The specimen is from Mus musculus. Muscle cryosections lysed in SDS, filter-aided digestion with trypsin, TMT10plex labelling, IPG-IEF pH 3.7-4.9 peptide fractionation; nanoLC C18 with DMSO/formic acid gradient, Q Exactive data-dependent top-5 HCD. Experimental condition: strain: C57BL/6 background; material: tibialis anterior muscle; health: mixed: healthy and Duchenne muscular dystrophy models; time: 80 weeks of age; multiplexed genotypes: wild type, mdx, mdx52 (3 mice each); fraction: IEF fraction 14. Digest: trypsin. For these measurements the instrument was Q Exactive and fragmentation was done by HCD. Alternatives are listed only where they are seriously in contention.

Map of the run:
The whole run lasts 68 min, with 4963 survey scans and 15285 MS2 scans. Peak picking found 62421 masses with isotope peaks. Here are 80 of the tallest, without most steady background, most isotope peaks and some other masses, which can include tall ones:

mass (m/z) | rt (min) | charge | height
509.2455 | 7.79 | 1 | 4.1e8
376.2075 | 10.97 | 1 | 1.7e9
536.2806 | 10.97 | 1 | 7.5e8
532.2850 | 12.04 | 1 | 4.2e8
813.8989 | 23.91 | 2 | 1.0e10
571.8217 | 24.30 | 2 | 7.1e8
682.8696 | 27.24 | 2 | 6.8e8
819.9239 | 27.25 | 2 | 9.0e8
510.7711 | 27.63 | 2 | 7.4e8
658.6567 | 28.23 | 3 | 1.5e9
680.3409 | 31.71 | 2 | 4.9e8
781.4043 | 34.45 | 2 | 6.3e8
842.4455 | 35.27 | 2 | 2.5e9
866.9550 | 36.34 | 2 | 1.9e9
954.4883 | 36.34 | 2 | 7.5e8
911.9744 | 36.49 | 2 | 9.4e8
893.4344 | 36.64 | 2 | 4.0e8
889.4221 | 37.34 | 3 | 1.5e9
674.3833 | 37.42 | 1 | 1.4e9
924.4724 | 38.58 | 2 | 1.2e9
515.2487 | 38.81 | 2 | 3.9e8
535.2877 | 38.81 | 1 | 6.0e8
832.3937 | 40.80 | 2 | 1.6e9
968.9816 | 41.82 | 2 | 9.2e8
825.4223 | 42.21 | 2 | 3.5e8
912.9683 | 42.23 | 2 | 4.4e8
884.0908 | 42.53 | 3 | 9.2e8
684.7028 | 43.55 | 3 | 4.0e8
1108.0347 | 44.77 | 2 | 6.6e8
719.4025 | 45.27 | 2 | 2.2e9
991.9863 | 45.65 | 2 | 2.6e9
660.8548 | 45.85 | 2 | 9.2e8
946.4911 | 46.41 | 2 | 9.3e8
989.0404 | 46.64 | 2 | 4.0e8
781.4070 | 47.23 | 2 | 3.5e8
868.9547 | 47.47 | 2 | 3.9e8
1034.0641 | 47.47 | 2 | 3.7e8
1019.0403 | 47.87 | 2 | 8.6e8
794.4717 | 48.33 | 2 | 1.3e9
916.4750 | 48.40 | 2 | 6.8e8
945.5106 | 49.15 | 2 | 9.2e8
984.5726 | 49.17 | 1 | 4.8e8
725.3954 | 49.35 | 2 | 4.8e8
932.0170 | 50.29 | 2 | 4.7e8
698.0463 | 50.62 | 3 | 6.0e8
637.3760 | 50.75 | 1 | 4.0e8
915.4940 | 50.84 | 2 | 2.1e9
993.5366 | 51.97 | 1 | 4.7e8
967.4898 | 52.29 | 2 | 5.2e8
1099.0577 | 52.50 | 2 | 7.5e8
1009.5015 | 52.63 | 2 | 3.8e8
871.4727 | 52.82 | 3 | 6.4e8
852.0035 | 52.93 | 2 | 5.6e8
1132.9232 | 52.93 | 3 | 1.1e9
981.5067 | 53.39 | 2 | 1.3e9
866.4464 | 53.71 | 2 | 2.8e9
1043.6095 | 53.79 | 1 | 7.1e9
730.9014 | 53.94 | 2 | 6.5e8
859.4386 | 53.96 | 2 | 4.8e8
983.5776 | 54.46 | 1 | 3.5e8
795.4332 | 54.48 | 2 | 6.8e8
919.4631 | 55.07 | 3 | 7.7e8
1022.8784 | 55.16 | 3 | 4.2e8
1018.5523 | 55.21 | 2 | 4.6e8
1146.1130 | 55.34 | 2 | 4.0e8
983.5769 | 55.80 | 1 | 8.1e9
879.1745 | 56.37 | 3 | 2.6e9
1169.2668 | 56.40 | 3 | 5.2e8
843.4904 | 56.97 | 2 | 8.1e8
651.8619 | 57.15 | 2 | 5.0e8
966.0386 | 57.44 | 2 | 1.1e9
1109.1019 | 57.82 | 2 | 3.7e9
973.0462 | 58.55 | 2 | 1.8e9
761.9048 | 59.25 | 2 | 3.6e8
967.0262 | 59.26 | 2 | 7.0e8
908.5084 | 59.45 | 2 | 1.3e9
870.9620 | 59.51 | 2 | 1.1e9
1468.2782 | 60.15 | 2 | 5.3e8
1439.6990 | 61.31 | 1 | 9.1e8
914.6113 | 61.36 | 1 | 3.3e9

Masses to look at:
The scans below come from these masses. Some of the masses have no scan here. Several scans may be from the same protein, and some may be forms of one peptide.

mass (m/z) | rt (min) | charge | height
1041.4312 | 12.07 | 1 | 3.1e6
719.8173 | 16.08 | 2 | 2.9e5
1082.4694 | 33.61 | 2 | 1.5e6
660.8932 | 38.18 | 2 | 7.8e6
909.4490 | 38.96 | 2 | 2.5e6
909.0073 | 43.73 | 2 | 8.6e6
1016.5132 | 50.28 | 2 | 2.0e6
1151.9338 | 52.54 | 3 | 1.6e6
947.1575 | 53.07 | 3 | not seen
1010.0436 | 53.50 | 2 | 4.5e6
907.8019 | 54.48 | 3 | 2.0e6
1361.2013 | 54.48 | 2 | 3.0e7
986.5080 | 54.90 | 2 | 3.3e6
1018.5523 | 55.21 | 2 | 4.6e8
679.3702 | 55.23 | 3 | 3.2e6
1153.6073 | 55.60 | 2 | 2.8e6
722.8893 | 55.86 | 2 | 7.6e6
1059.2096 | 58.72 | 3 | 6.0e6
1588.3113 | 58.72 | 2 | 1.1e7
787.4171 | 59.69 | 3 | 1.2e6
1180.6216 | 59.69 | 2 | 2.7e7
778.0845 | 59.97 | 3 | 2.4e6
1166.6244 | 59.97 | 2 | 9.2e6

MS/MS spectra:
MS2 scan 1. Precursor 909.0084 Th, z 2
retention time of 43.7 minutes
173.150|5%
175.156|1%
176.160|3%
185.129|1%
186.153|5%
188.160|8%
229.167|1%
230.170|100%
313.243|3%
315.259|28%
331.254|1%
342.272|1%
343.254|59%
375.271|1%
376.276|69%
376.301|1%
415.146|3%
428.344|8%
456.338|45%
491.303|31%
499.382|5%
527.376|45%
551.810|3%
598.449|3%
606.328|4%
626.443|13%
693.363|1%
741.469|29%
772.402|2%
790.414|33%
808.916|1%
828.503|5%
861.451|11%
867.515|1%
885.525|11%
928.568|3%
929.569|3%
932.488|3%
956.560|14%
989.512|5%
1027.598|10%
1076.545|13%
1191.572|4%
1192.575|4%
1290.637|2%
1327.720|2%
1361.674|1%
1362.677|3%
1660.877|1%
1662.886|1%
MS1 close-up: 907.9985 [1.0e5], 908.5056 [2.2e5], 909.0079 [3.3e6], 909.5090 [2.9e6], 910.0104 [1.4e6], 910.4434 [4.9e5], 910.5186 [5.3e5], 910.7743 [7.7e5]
Possible peptides:
1. [TMT6plex]-LLAVDSGAAPSDDK[TMT6plex] (0.99)
Ions assigned: 185.129 (internal-LA), 230.170 (whole tag), 315.259 (a1), 343.254 (b1), 376.276 (y1), 415.146 (internal-PSDD), 428.344 (a2), 456.338 (b2), 491.303 (y2), 499.382 (a3), 527.376 (b3), 598.449 (a4), 606.328 (y3), 626.443 (b4), 693.363 (y4), 741.469 (b5), 772.402 (y5-H2O), 790.414 (y5), 828.503 (b6), 861.451 (y6), 867.515 (b7-H2O), 885.525 (b7), 928.568 (a8), 929.569 (a8 isotope), 932.488 (y7), 956.560 (b8), 989.512 (y8), 1027.598 (b9), 1076.545 (y9), 1191.572 (y10), 1192.575 (y10 isotope), 1290.637 (y11), 1361.674 (y12)

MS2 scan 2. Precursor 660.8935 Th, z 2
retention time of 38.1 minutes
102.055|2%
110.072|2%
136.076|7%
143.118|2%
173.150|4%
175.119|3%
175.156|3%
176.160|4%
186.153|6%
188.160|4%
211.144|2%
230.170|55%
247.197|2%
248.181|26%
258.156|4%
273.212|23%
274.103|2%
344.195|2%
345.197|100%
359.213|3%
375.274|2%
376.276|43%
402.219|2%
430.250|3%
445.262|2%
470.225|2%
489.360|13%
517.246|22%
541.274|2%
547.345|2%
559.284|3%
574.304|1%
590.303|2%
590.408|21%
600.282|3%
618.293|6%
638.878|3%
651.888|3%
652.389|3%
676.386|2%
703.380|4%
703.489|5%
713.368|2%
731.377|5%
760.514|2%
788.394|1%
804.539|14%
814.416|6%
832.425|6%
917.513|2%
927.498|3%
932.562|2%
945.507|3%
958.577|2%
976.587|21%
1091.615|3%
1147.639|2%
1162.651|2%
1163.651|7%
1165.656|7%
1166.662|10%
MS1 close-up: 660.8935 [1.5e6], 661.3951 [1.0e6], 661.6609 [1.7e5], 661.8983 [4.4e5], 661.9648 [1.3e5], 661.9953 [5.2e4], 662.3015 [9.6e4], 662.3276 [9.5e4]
Possible peptides:
1. [TMT6plex]-DLDASTLK[TMT6plex] (0.95)
Ions assigned: 230.170 (whole tag), 274.103 (internal-DAS), 345.197 (b1), 376.276 (y1), 489.360 (y2), 590.408 (y3), 651.888 (p-H2O^2+), 652.389 (p-H2O^2+ isotope), 703.380 (a5), 713.368 (b5-H2O), 731.377 (b5), 814.416 (b6-H2O), 832.425 (b6), 917.513 (a7), 927.498 (b7-H2O), 945.507 (b7), 958.577 (y7-H2O), 976.587 (y7)

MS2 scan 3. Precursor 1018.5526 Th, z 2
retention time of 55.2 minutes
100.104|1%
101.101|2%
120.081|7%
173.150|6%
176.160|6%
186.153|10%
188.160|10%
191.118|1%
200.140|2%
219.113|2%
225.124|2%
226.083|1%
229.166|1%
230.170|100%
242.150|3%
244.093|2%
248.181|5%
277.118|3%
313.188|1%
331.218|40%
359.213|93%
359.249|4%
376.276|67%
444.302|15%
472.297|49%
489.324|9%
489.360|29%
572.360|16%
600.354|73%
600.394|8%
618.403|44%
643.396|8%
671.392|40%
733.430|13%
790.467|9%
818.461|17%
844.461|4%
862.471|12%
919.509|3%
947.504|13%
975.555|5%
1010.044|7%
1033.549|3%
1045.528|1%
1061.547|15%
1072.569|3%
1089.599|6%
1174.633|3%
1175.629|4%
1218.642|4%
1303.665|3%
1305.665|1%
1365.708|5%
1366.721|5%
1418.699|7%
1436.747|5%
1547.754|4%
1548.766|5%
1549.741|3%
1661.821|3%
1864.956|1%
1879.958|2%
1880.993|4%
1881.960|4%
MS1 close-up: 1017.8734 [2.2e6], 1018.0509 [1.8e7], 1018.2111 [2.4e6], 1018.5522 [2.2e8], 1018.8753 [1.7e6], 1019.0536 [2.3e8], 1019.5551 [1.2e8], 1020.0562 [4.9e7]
Possible peptides:
1. [TMT6plex]-ELQAFENIEDEIK[TMT6plex] (0.99)
Ions assigned: 120.081 (imm. F), 191.118 (internal-AF-CO), 219.113 (internal-AF), 226.083 (internal-EN-H2O), 230.170 (whole tag), 242.150 (internal-LQ), 244.093 (internal-EN), 277.118 (internal-FE), 313.188 (internal-LQA), 331.218 (a1), 359.213 (b1), 359.249 (y1-NH3), 376.276 (y1), 444.302 (a2), 472.297 (b2), 489.360 (y2), 572.360 (a3), 600.354 (b3), 600.394 (y3-H2O), 618.403 (y3), 643.396 (a4), 671.392 (b4), 733.430 (y4), 790.467 (a5), 818.461 (b5), 844.461 (y5-H2O), 862.471 (y5), 919.509 (a6), 947.504 (b6), 975.555 (y6), 1010.044 (p-NH3^2+), 1033.549 (a7), 1061.547 (b7), 1072.569 (y7-NH3), 1089.599 (y7), 1174.633 (b8), 1218.642 (y8), 1303.665 (b9), 1365.708 (y9), 1366.721 (y9 isotope), 1418.699 (b10), 1436.747 (y10), 1547.754 (b11), 1548.766 (b11 isotope)

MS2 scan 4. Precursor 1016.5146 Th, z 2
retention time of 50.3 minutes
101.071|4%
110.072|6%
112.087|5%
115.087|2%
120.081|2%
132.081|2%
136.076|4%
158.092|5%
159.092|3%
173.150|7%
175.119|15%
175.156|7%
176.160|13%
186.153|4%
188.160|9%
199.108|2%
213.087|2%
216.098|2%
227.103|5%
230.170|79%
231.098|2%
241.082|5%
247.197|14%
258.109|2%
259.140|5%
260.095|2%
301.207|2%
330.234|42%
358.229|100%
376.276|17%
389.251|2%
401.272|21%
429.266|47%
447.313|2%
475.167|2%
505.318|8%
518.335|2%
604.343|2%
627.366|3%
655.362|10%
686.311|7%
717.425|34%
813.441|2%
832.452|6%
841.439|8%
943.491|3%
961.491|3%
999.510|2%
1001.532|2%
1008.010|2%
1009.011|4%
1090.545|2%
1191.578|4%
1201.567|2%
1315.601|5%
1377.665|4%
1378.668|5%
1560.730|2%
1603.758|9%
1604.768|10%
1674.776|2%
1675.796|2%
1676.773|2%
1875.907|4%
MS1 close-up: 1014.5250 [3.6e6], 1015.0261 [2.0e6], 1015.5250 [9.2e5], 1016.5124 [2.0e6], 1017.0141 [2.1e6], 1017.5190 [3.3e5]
Possible peptides:
1. [TMT6plex]-QAPEWTEEDLSQLTR (0.99)
Ions assigned: 101.071 (imm. Q), 112.087 (imm. R-NH3), 158.092 (y1-NH3), 159.092 (imm. W), 175.119 (y1), 199.108 (internal-PE-CO), 213.087 (internal-TE-H2O), 216.098 (internal-SQ), 227.103 (internal-PE), 230.170 (whole tag), 231.098 (internal-TE), 259.140 (y2-NH3), 330.234 (a1), 358.229 (b1), 389.251 (y3), 401.272 (a2), 429.266 (b2), 475.167 (internal-TEED), 604.343 (y5), 627.366 (a4), 655.362 (b4), 717.425 (y6), 813.441 (a5), 832.452 (y7), 841.439 (b5), 943.491 (y8-H2O), 961.491 (y8), 1090.545 (y9), 1191.578 (y10), 1315.601 (b9), 1377.665 (y11), 1378.668 (y11 isotope), 1603.758 (y13), 1604.768 (y13 isotope)

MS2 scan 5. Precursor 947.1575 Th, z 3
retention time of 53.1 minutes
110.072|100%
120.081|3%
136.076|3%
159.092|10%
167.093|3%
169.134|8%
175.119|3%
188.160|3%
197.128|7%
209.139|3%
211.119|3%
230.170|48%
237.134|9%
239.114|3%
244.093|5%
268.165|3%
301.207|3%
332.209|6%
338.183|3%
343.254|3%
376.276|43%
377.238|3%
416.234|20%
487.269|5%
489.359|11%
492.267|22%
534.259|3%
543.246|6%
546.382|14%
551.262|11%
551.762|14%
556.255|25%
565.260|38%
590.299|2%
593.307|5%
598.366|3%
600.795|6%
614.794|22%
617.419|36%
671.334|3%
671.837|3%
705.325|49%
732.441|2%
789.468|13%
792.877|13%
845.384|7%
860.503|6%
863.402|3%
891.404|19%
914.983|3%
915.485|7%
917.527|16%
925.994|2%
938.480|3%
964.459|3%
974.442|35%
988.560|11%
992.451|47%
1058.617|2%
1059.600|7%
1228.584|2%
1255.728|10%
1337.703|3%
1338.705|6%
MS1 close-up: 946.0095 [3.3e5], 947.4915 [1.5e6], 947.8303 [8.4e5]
Possible peptides:
1. [TMT6plex]-ADSSDWTHVLQDPVAAGAGDAGLK[TMT6plex] (0.99)
Ions assigned: 110.072 (imm. H), 159.092 (imm. W), 169.134 (internal-PV-CO), 197.128 (internal-PV), 209.139 (internal-HV-CO), 211.119 (internal-TH-CO), 230.170 (whole tag), 237.134 (internal-HV), 239.114 (internal-TH), 244.093 (internal-QD), 268.165 (internal-PVA), 301.207 (b1), 338.183 (internal-THV), 376.276 (y1), 416.234 (b2), 489.359 (y2), 546.382 (y3), 556.255 (b8-H2O^2+), 565.260 (b8^2+), 590.299 (b4), 614.794 (b9^2+), 617.419 (y4), 671.334 (b10^2+), 671.837 (b10^2+ isotope), 705.325 (b5), 732.441 (y5), 789.468 (y6), 792.877 (b12^2+), 860.503 (y7), 891.404 (b6), 917.527 (y8), 964.459 (a7), 974.442 (b7-H2O), 988.560 (y9), 992.451 (b7), 1059.600 (y10), 1228.584 (b9), 1255.728 (y12)

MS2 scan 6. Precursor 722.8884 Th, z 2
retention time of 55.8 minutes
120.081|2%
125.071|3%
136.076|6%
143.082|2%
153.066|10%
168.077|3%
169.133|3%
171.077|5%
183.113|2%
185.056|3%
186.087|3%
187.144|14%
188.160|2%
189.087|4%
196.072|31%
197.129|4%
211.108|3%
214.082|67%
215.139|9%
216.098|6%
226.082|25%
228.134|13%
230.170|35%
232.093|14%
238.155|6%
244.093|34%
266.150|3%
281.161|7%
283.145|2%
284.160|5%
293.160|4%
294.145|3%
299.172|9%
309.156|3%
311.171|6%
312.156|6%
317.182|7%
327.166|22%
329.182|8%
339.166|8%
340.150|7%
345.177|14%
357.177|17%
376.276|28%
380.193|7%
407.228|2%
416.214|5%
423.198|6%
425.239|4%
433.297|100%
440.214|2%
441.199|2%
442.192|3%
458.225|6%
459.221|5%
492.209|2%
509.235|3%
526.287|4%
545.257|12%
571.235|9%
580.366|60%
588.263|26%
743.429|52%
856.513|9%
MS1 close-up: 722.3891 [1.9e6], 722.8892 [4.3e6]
Possible peptides: no reliable match

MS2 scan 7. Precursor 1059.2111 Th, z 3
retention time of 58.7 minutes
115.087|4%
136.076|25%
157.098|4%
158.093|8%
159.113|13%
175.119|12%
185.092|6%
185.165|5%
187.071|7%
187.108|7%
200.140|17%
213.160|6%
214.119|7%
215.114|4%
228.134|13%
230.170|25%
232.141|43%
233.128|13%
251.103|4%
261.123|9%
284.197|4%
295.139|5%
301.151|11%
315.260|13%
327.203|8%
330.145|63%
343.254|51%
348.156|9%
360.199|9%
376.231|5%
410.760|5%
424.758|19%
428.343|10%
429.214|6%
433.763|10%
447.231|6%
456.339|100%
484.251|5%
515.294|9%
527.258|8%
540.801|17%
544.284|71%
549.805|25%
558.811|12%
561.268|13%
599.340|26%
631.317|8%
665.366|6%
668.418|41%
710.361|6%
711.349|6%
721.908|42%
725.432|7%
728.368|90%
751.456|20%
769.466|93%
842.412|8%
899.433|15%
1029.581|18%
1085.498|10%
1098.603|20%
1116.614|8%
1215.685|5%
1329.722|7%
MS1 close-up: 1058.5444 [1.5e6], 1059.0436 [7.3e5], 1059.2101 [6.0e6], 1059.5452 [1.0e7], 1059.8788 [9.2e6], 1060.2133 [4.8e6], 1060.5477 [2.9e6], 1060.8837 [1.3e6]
Possible peptides:
1. [TMT6plex]-LIPDTPYSVNIVALYSDGEGNPSPSQGR (0.99)
Ions assigned: 136.076 (imm. Y), 157.098 (internal-PS-CO), 158.093 (y1-NH3), 159.113 (internal-SV-CO), 175.119 (y1), 185.092 (internal-PS), 185.165 (internal-IV-CO), 187.071 (internal-GE), 187.108 (internal-SV), 200.140 (internal-NI-CO), 213.160 (internal-IV), 214.119 (internal-VN), 215.114 (y2-NH3), 228.134 (internal-NI), 230.170 (whole tag), 232.141 (y2), 233.128 (internal-PY-CO), 251.103 (internal-YS), 261.123 (internal-PY), 284.197 (internal-IVA), 301.151 (internal-SVN), 315.260 (a1), 327.203 (internal-VNI), 330.145 (internal-PYS-H2O), 343.254 (b1), 348.156 (internal-PYS), 360.199 (y3), 428.343 (a2), 447.231 (y4), 456.339 (b2), 527.258 (y5-NH3), 544.284 (y5), 561.268 (internal-PYSVN), 631.317 (y6), 668.418 (b4), 710.361 (y7-H2O), 711.349 (y7-NH3), 728.368 (y7), 751.456 (b5-H2O), 769.466 (b5), 842.412 (y8), 899.433 (y9), 1029.581 (b7), 1085.498 (y11), 1098.603 (b8-H2O), 1116.614 (b8), 1215.685 (b9), 1329.722 (b10)

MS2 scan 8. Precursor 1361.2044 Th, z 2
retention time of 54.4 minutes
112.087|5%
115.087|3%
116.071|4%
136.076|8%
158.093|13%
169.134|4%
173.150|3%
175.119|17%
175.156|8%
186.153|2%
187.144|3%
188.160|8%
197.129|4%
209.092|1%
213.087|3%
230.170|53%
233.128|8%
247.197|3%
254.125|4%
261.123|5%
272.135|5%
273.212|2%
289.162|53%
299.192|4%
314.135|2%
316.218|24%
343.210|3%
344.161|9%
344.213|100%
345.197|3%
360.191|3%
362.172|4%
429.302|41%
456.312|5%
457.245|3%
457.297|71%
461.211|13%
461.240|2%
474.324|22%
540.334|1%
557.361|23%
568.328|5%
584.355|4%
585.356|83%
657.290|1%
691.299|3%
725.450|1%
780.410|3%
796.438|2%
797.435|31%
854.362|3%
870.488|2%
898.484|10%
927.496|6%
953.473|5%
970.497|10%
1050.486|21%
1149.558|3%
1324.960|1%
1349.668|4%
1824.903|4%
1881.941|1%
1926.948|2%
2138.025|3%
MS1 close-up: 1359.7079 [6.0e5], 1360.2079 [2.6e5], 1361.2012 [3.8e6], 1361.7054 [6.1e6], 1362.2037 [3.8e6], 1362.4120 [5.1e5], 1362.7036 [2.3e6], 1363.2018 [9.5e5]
Possible peptides:
1. [TMT6plex]-NLQPDTPYTITVVPVYTEGDGGR (0.99)
Ions assigned: 112.087 (imm. R-NH3), 136.076 (imm. Y), 158.093 (y1-NH3), 169.134 (internal-VP-CO), 175.119 (y1), 197.129 (internal-VP), 213.087 (internal-PD), 230.170 (whole tag), 233.128 (internal-PY-CO), 261.123 (internal-PY), 272.135 (y3-NH3), 289.162 (y3), 314.135 (internal-PDT), 316.218 (a1), 344.161 (internal-TPY-H2O), 344.213 (b1), 360.191 (internal-PVY), 362.172 (internal-TPY), 429.302 (a2), 457.297 (b2), 461.211 (y5), 461.240 (internal-PVYT), 557.361 (a3), 568.328 (b3-NH3), 585.356 (b3), 691.299 (y7), 780.410 (b5-NH3), 797.435 (b5), 854.362 (y8), 870.488 (a6), 898.484 (b6), 1050.486 (y10), 1149.558 (y11), 1349.668 (y13)

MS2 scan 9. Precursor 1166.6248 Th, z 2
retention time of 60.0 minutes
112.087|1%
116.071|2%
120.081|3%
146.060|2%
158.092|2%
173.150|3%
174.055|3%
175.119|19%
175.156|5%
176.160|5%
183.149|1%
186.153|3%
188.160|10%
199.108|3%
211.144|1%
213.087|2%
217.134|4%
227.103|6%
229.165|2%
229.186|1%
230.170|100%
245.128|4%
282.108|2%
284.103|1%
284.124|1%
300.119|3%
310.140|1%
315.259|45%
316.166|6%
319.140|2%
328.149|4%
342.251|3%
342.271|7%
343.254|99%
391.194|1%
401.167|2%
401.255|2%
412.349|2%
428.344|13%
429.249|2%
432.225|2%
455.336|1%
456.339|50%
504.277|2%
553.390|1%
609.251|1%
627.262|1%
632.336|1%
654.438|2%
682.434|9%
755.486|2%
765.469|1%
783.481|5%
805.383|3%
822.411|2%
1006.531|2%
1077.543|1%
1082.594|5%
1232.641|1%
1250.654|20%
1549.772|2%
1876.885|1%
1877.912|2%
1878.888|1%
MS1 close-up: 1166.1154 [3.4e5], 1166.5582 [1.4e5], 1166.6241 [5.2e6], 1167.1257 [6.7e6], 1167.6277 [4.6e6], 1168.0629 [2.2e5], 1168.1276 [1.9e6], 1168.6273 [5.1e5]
Possible peptides:
1. [TMT6plex]-LLPETPSDPFAIW[Trp->Kynurenin]QITDR (0.90)
Ions assigned: 112.087 (imm. R-NH3), 120.081 (imm. F), 158.092 (y1-NH3), 175.119 (y1), 183.149 (internal-LP-CO), 199.108 (internal-TP), 211.144 (internal-LP), 213.087 (internal-DP), 217.134 (internal-PF-CO), 227.103 (internal-PE), 230.170 (whole tag), 245.128 (internal-PF), 282.108 (internal-PSD-H2O), 300.119 (internal-PSD), 310.140 (internal-PET-H2O), 315.259 (a1), 316.166 (internal-PFA), 319.140 (internal-W[Trp->Kynurenin]Q), 328.149 (internal-PET), 343.254 (b1), 391.194 (y3), 401.167 (internal-TPSD), 428.344 (a2), 429.249 (internal-PFAI), 432.225 (internal-IW[Trp->Kynurenin]Q), 456.339 (b2), 504.277 (y4), 553.390 (b3), 627.262 (internal-PETPSD), 632.336 (y5), 654.438 (a4), 682.434 (b4), 755.486 (a5), 765.469 (b5-H2O), 783.481 (b5), 805.383 (y6-NH3), 822.411 (y6), 1006.531 (y8), 1082.594 (b8), 1232.641 (y10-H2O), 1250.654 (y10), 1549.772 (y13)

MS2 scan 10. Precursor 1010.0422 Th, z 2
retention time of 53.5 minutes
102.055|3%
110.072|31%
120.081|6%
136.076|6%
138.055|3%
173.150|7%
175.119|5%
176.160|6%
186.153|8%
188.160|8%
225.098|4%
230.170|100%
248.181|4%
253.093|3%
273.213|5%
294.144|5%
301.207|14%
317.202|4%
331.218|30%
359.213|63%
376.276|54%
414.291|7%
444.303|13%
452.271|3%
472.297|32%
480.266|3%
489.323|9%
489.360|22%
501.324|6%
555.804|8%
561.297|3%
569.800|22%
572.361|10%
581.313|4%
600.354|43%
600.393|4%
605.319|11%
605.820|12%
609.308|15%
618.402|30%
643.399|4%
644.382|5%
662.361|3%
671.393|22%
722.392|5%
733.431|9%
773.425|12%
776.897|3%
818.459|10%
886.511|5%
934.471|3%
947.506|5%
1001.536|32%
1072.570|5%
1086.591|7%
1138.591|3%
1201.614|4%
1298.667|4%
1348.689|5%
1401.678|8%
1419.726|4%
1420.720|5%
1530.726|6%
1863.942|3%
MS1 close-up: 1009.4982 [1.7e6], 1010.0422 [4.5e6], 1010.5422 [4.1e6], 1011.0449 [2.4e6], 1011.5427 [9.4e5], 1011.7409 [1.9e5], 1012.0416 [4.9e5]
Compared with scan 3, this peptide measures about 17.02 Da lighter. The peaks in common include scan 3's b3, b4, b5, b6, y1, y2, y3 and y4. Shifted by that mass: that scan's b10 to 1401.678, b11 to 1530.726, y7 to 1072.570, y8 to 1201.614, y9 to 1348.689.
Possible peptides:
1. [TMT6plex]-ELQAFEN[Ammonia-loss]IEDEIK[TMT6plex] (0.70)
2. something else (0.30)
Ions assigned: 102.055 (imm. E), 120.081 (imm. F), 230.170 (whole tag), 331.218 (a1), 359.213 (b1), 376.276 (y1), 444.303 (a2), 472.297 (b2), 489.360 (y2), 572.361 (a3), 600.354 (b3), 600.393 (y3-H2O), 618.402 (y3), 643.399 (a4), 671.393 (b4), 733.431 (y4), 818.459 (b5), 947.506 (b6), 1001.536 (p-NH3^2+), 1072.570 (y7), 1201.614 (y8), 1348.689 (y9), 1401.678 (b10), 1419.726 (y10), 1420.720 (y10 isotope), 1530.726 (b11)

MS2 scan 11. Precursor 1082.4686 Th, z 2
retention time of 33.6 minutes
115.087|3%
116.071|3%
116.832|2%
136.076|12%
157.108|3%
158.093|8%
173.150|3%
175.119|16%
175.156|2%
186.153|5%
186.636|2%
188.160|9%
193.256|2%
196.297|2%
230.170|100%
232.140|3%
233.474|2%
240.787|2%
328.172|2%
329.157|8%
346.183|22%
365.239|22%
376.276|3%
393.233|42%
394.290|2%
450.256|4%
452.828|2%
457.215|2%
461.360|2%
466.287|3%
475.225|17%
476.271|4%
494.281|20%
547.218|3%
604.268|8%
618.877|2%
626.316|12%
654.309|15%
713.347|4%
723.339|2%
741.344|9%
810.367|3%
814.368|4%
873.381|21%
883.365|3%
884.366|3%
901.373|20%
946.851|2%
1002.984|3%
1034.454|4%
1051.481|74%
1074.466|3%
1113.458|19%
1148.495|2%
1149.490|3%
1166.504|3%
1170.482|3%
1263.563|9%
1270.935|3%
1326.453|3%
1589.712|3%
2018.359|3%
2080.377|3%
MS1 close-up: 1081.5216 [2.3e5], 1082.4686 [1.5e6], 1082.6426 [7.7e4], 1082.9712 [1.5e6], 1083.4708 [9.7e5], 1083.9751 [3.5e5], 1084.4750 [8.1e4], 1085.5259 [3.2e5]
Possible peptides:
1. [TMT6plex]-YTC[Carbamidomethyl]SC[Carbamidomethyl]PN[Deamidated]GYNLEENGR (0.99)
Ions assigned: 136.076 (imm. Y), 157.108 (y1-H2O), 158.093 (y1-NH3), 175.119 (y1), 230.170 (whole tag), 232.140 (y2), 328.172 (y3-H2O), 329.157 (y3-NH3), 346.183 (y3), 365.239 (a1), 393.233 (b1), 457.215 (y4-H2O), 466.287 (a2), 475.225 (y4), 476.271 (b2-H2O), 494.281 (b2), 547.218 (internal-PN[Deamidated]GYN), 604.268 (y5), 626.316 (a3), 654.309 (b3), 713.347 (a4), 723.339 (b4-H2O), 741.344 (b4), 814.368 (y7-NH3), 873.381 (a5), 883.365 (b5-H2O), 901.373 (b5), 1034.454 (y9-NH3), 1051.481 (y9), 1113.458 (b7), 1148.495 (y10-H2O), 1149.490 (y10-NH3), 1166.504 (y10), 1170.482 (b8), 1263.563 (y11)

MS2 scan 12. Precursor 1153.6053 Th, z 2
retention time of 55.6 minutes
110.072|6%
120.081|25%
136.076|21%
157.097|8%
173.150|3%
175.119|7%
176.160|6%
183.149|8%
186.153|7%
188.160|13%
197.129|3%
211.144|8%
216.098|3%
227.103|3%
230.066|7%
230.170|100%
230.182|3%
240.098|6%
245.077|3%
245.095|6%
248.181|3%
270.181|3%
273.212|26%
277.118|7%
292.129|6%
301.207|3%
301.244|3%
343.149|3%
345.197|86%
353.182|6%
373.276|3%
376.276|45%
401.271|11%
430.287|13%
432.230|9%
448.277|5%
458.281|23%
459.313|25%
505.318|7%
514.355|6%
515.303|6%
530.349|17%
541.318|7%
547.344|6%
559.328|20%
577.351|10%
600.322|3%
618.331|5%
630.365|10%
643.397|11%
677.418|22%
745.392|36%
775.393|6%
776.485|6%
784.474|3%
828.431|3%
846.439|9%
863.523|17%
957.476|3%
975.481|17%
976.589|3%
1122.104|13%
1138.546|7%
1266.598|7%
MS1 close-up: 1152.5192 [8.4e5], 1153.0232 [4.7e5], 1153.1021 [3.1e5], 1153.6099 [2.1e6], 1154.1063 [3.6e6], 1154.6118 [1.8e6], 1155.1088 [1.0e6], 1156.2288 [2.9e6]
Possible peptides:
1. [TMT6plex]-DLTADTEYQISVFAM[Oxidation]K[TMT6plex] (0.99)
Ions assigned: 120.081 (imm. F), 136.076 (imm. Y), 230.170 (whole tag), 292.129 (internal-YQ), 345.197 (b1), 376.276 (y1), 430.287 (a2), 458.281 (b2), 459.313 (y2-CH4SO), 530.349 (y3-CH4SO), 541.318 (b3-H2O), 559.328 (b3), 630.365 (b4), 677.418 (y4-CH4SO), 745.392 (b5), 776.485 (y5-CH4SO), 828.431 (b6-H2O), 846.439 (b6), 863.523 (y6-CH4SO), 957.476 (b7-H2O), 975.481 (b7), 1138.546 (b8), 1266.598 (b9)

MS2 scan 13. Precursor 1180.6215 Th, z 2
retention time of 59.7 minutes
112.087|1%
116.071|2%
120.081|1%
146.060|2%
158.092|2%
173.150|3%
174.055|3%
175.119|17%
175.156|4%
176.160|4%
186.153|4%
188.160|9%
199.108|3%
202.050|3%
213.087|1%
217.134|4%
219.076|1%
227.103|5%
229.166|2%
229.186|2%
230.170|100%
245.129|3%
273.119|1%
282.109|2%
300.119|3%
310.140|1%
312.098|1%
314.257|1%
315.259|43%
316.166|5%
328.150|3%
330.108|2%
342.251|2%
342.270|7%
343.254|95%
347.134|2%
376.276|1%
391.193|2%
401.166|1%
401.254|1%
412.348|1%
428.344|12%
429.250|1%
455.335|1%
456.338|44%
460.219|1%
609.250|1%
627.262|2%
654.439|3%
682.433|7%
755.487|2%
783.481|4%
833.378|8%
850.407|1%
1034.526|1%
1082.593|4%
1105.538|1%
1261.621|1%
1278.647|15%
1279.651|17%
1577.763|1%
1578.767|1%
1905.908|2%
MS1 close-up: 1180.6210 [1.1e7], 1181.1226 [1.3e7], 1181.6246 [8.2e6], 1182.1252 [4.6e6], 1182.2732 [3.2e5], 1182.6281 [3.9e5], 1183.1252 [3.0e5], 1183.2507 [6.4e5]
Against scan 9, this peptide measures about 27.99 Da heavier. Shared peaks include scan 9's b1, b2, b4, b5, b8, y1 and y3. Moved by the same mass: that scan's y6 to 850.407, y8 to 1034.526, y10 to 1278.647, y13 to 1577.763.
Possible peptides:
1. [TMT6plex]-LLPETPSDPFAIW[Dioxidation]QITDR (0.85)
2. something else (0.15)
Ions assigned: 112.087 (imm. R-NH3), 120.081 (imm. F), 158.092 (y1-NH3), 175.119 (y1), 199.108 (internal-TP), 213.087 (internal-DP), 217.134 (internal-PF-CO), 227.103 (internal-PE), 230.170 (whole tag), 245.129 (internal-PF), 273.119 (y2-NH3), 282.109 (internal-PSD-H2O), 300.119 (internal-PSD), 310.140 (internal-PET-H2O), 315.259 (a1), 316.166 (internal-PFA), 328.150 (internal-PET), 343.254 (b1), 347.134 (internal-W[Dioxidation]Q), 391.193 (y3), 401.166 (internal-TPSD), 428.344 (a2), 429.250 (internal-PFAI), 456.338 (b2), 460.219 (internal-IW[Dioxidation]Q), 627.262 (internal-PETPSD), 654.439 (a4), 682.433 (b4), 755.487 (a5), 783.481 (b5), 833.378 (y6-NH3), 850.407 (y6), 1034.526 (y8), 1082.593 (b8), 1261.621 (y10-NH3), 1278.647 (y10), 1279.651 (y10 isotope), 1577.763 (y13), 1578.767 (y13 isotope)

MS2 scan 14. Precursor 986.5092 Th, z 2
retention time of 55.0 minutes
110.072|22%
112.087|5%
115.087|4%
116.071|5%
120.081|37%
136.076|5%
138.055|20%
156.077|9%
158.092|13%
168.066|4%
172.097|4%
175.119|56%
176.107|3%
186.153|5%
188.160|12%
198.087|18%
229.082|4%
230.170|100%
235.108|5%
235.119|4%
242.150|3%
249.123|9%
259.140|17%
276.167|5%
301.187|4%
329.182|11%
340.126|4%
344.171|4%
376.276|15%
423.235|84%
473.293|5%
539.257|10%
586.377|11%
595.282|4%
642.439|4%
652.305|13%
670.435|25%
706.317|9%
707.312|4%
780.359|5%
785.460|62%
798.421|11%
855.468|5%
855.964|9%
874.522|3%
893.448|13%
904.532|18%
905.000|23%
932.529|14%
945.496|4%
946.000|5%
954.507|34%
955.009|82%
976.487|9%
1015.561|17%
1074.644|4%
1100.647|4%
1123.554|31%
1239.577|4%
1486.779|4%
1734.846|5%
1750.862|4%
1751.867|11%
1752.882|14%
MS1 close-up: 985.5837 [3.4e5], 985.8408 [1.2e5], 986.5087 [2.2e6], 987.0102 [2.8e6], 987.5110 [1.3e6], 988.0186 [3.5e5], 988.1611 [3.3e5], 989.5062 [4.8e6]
Possible peptides:
1. [TMT6plex]-VIK[Succinyl]DFM[Oxidation]IQGGDFTR (0.90)
Ions assigned: 112.087 (imm. R-NH3), 120.081 (imm. F), 158.092 (y1-NH3), 175.119 (y1), 230.170 (whole tag), 259.140 (y2-NH3), 276.167 (y2), 423.235 (y3), 595.282 (y5), 642.439 (a3), 652.305 (y6), 670.435 (b3), 780.359 (y7), 785.460 (b4), 893.448 (y8), 904.532 (a5), 932.529 (b5), 954.507 (p-CH4SO^2+), 976.487 (y9-CH4SO), 1015.561 (b6-CH4SO), 1123.554 (y10-CH4SO)

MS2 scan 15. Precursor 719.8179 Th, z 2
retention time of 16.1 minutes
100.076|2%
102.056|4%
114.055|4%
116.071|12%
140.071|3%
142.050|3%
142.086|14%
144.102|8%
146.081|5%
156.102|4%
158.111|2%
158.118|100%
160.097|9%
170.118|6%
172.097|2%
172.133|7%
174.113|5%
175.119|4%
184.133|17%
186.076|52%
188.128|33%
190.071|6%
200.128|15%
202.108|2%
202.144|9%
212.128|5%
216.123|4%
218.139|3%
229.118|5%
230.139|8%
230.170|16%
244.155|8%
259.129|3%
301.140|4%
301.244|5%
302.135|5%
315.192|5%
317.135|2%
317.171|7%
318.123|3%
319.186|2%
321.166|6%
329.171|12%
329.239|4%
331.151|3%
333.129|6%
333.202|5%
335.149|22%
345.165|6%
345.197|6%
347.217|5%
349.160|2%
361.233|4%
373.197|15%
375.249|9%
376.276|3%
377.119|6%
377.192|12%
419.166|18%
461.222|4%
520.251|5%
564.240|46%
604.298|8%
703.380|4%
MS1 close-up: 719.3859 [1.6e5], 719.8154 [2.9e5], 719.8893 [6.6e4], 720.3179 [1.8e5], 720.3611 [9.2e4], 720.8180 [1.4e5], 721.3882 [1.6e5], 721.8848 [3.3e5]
Possible peptides:
1. [TMT6plex]-VC[Carbamidomethyl]DQEQDC[Carbamidomethyl]R (0.90)
Ions assigned: 102.056 (imm. E), 175.119 (y1), 230.170 (whole tag), 301.244 (a1), 318.123 (y2-NH3), 329.239 (b1), 335.149 (y2), 604.298 (b3)

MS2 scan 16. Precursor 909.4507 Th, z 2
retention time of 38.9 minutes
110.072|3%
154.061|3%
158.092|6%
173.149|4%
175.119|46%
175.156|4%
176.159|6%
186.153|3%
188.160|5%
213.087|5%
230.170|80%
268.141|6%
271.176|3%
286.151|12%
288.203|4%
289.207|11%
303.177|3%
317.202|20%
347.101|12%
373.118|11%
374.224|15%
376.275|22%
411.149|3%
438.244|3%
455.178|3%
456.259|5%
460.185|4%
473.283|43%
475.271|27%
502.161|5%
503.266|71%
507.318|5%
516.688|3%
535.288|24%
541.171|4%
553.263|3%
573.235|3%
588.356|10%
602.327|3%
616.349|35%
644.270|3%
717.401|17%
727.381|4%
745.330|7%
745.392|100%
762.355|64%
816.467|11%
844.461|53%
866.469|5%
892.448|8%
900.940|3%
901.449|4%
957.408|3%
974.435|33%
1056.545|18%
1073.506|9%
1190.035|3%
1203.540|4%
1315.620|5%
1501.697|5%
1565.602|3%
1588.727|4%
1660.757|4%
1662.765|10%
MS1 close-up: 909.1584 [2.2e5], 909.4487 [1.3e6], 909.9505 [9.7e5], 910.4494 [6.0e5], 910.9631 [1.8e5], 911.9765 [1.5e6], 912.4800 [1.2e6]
Possible peptides:
1. [TMT6plex]-SGELEVPDC[Carbamidomethyl]EGLQR (0.99)
Ions assigned: 158.092 (y1-NH3), 175.119 (y1), 213.087 (internal-PD), 230.170 (whole tag), 286.151 (y2-NH3), 289.207 (a1), 303.177 (y2), 317.202 (b1), 347.101 (internal-C[Carbamidomethyl]EG), 373.118 (internal-PDC[Carbamidomethyl]), 374.224 (b2), 456.259 (y4-NH3), 460.185 (internal-C[Carbamidomethyl]EGL), 473.283 (y4), 475.271 (a3), 502.161 (internal-PDC[Carbamidomethyl]E), 503.266 (b3), 588.356 (a4), 602.327 (y5), 616.349 (b4), 717.401 (a5), 727.381 (b5-H2O), 745.330 (y6-NH3), 745.392 (b5), 762.355 (y6), 816.467 (a6), 844.461 (b6), 900.940 (p-NH3^2+), 901.449 (p-NH3^2+ isotope), 957.408 (y8-NH3), 974.435 (y8), 1056.545 (b8), 1073.506 (y9), 1315.620 (y11), 1501.697 (y13)

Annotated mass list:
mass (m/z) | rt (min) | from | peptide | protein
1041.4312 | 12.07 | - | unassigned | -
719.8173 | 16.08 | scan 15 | [TMT6plex]-VC[Carbamidomethyl]DQEQDC[Carbamidomethyl]R | Vldlr
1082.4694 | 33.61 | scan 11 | [TMT6plex]-YTC[Carbamidomethyl]SC[Carbamidomethyl]PN[Deamidated]GYNLEENGR | Vldlr
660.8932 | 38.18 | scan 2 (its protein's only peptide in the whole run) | [TMT6plex]-DLDASTLK[TMT6plex] | Trim40 (rests on one peptide)
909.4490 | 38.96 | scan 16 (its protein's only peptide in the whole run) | [TMT6plex]-SGELEVPDC[Carbamidomethyl]EGLQR | Spns1 (rests on one peptide)
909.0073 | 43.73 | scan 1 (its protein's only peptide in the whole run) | [TMT6plex]-LLAVDSGAAPSDDK[TMT6plex] | Naca (rests on one peptide)
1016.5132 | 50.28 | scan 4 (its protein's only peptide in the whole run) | [TMT6plex]-QAPEWTEEDLSQLTR | Dnajc1 (rests on one peptide)
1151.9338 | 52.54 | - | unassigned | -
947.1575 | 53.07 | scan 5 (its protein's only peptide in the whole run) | [TMT6plex]-ADSSDWTHVLQDPVAAGAGDAGLK[TMT6plex] | Jsrp1 (rests on one peptide)
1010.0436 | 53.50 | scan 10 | [TMT6plex]-ELQAFEN[Ammonia-loss]IEDEIK[TMT6plex] (uncertain) | Casq1, if the peptide is right
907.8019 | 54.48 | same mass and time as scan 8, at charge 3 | [TMT6plex]-NLQPDTPYTITVVPVYTEGDGGR | Col12a1
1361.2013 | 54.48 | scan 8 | [TMT6plex]-NLQPDTPYTITVVPVYTEGDGGR | Col12a1
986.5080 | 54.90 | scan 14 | [TMT6plex]-VIK[Succinyl]DFM[Oxidation]IQGGDFTR | Ppib
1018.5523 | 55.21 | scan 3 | [TMT6plex]-ELQAFENIEDEIK[TMT6plex] | Casq1
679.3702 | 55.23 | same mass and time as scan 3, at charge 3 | [TMT6plex]-ELQAFENIEDEIK[TMT6plex] | Casq1
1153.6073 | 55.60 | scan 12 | [TMT6plex]-DLTADTEYQISVFAM[Oxidation]K[TMT6plex] | Col12a1
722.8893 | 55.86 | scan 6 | unassigned | -
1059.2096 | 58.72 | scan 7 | [TMT6plex]-LIPDTPYSVNIVALYSDGEGNPSPSQGR | Col12a1
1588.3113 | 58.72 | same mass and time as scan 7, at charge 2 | [TMT6plex]-LIPDTPYSVNIVALYSDGEGNPSPSQGR | Col12a1
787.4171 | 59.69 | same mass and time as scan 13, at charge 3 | [TMT6plex]-LLPETPSDPFAIW[Dioxidation]QITDR | Col12a1
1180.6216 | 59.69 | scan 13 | [TMT6plex]-LLPETPSDPFAIW[Dioxidation]QITDR | Col12a1
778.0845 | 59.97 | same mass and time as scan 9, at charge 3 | [TMT6plex]-LLPETPSDPFAIW[Trp->Kynurenin]QITDR | Col12a1
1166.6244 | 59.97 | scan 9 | [TMT6plex]-LLPETPSDPFAIW[Trp->Kynurenin]QITDR | Col12a1

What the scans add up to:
- Scans 7, 8, 9, 12 and 13: 4 peptides of Collagen alpha-1(XII) chain (Col12a1, Q60847). These scans cover residues 393-408, 1904-1926, 1996-2023 and 2587-2604 of its 3120 residues.
- Scans 11 and 15: 2 peptides of Very low-density lipoprotein receptor (Vldlr, P98156). These scans cover residues 337-345 and 732-747 of its 873 residues.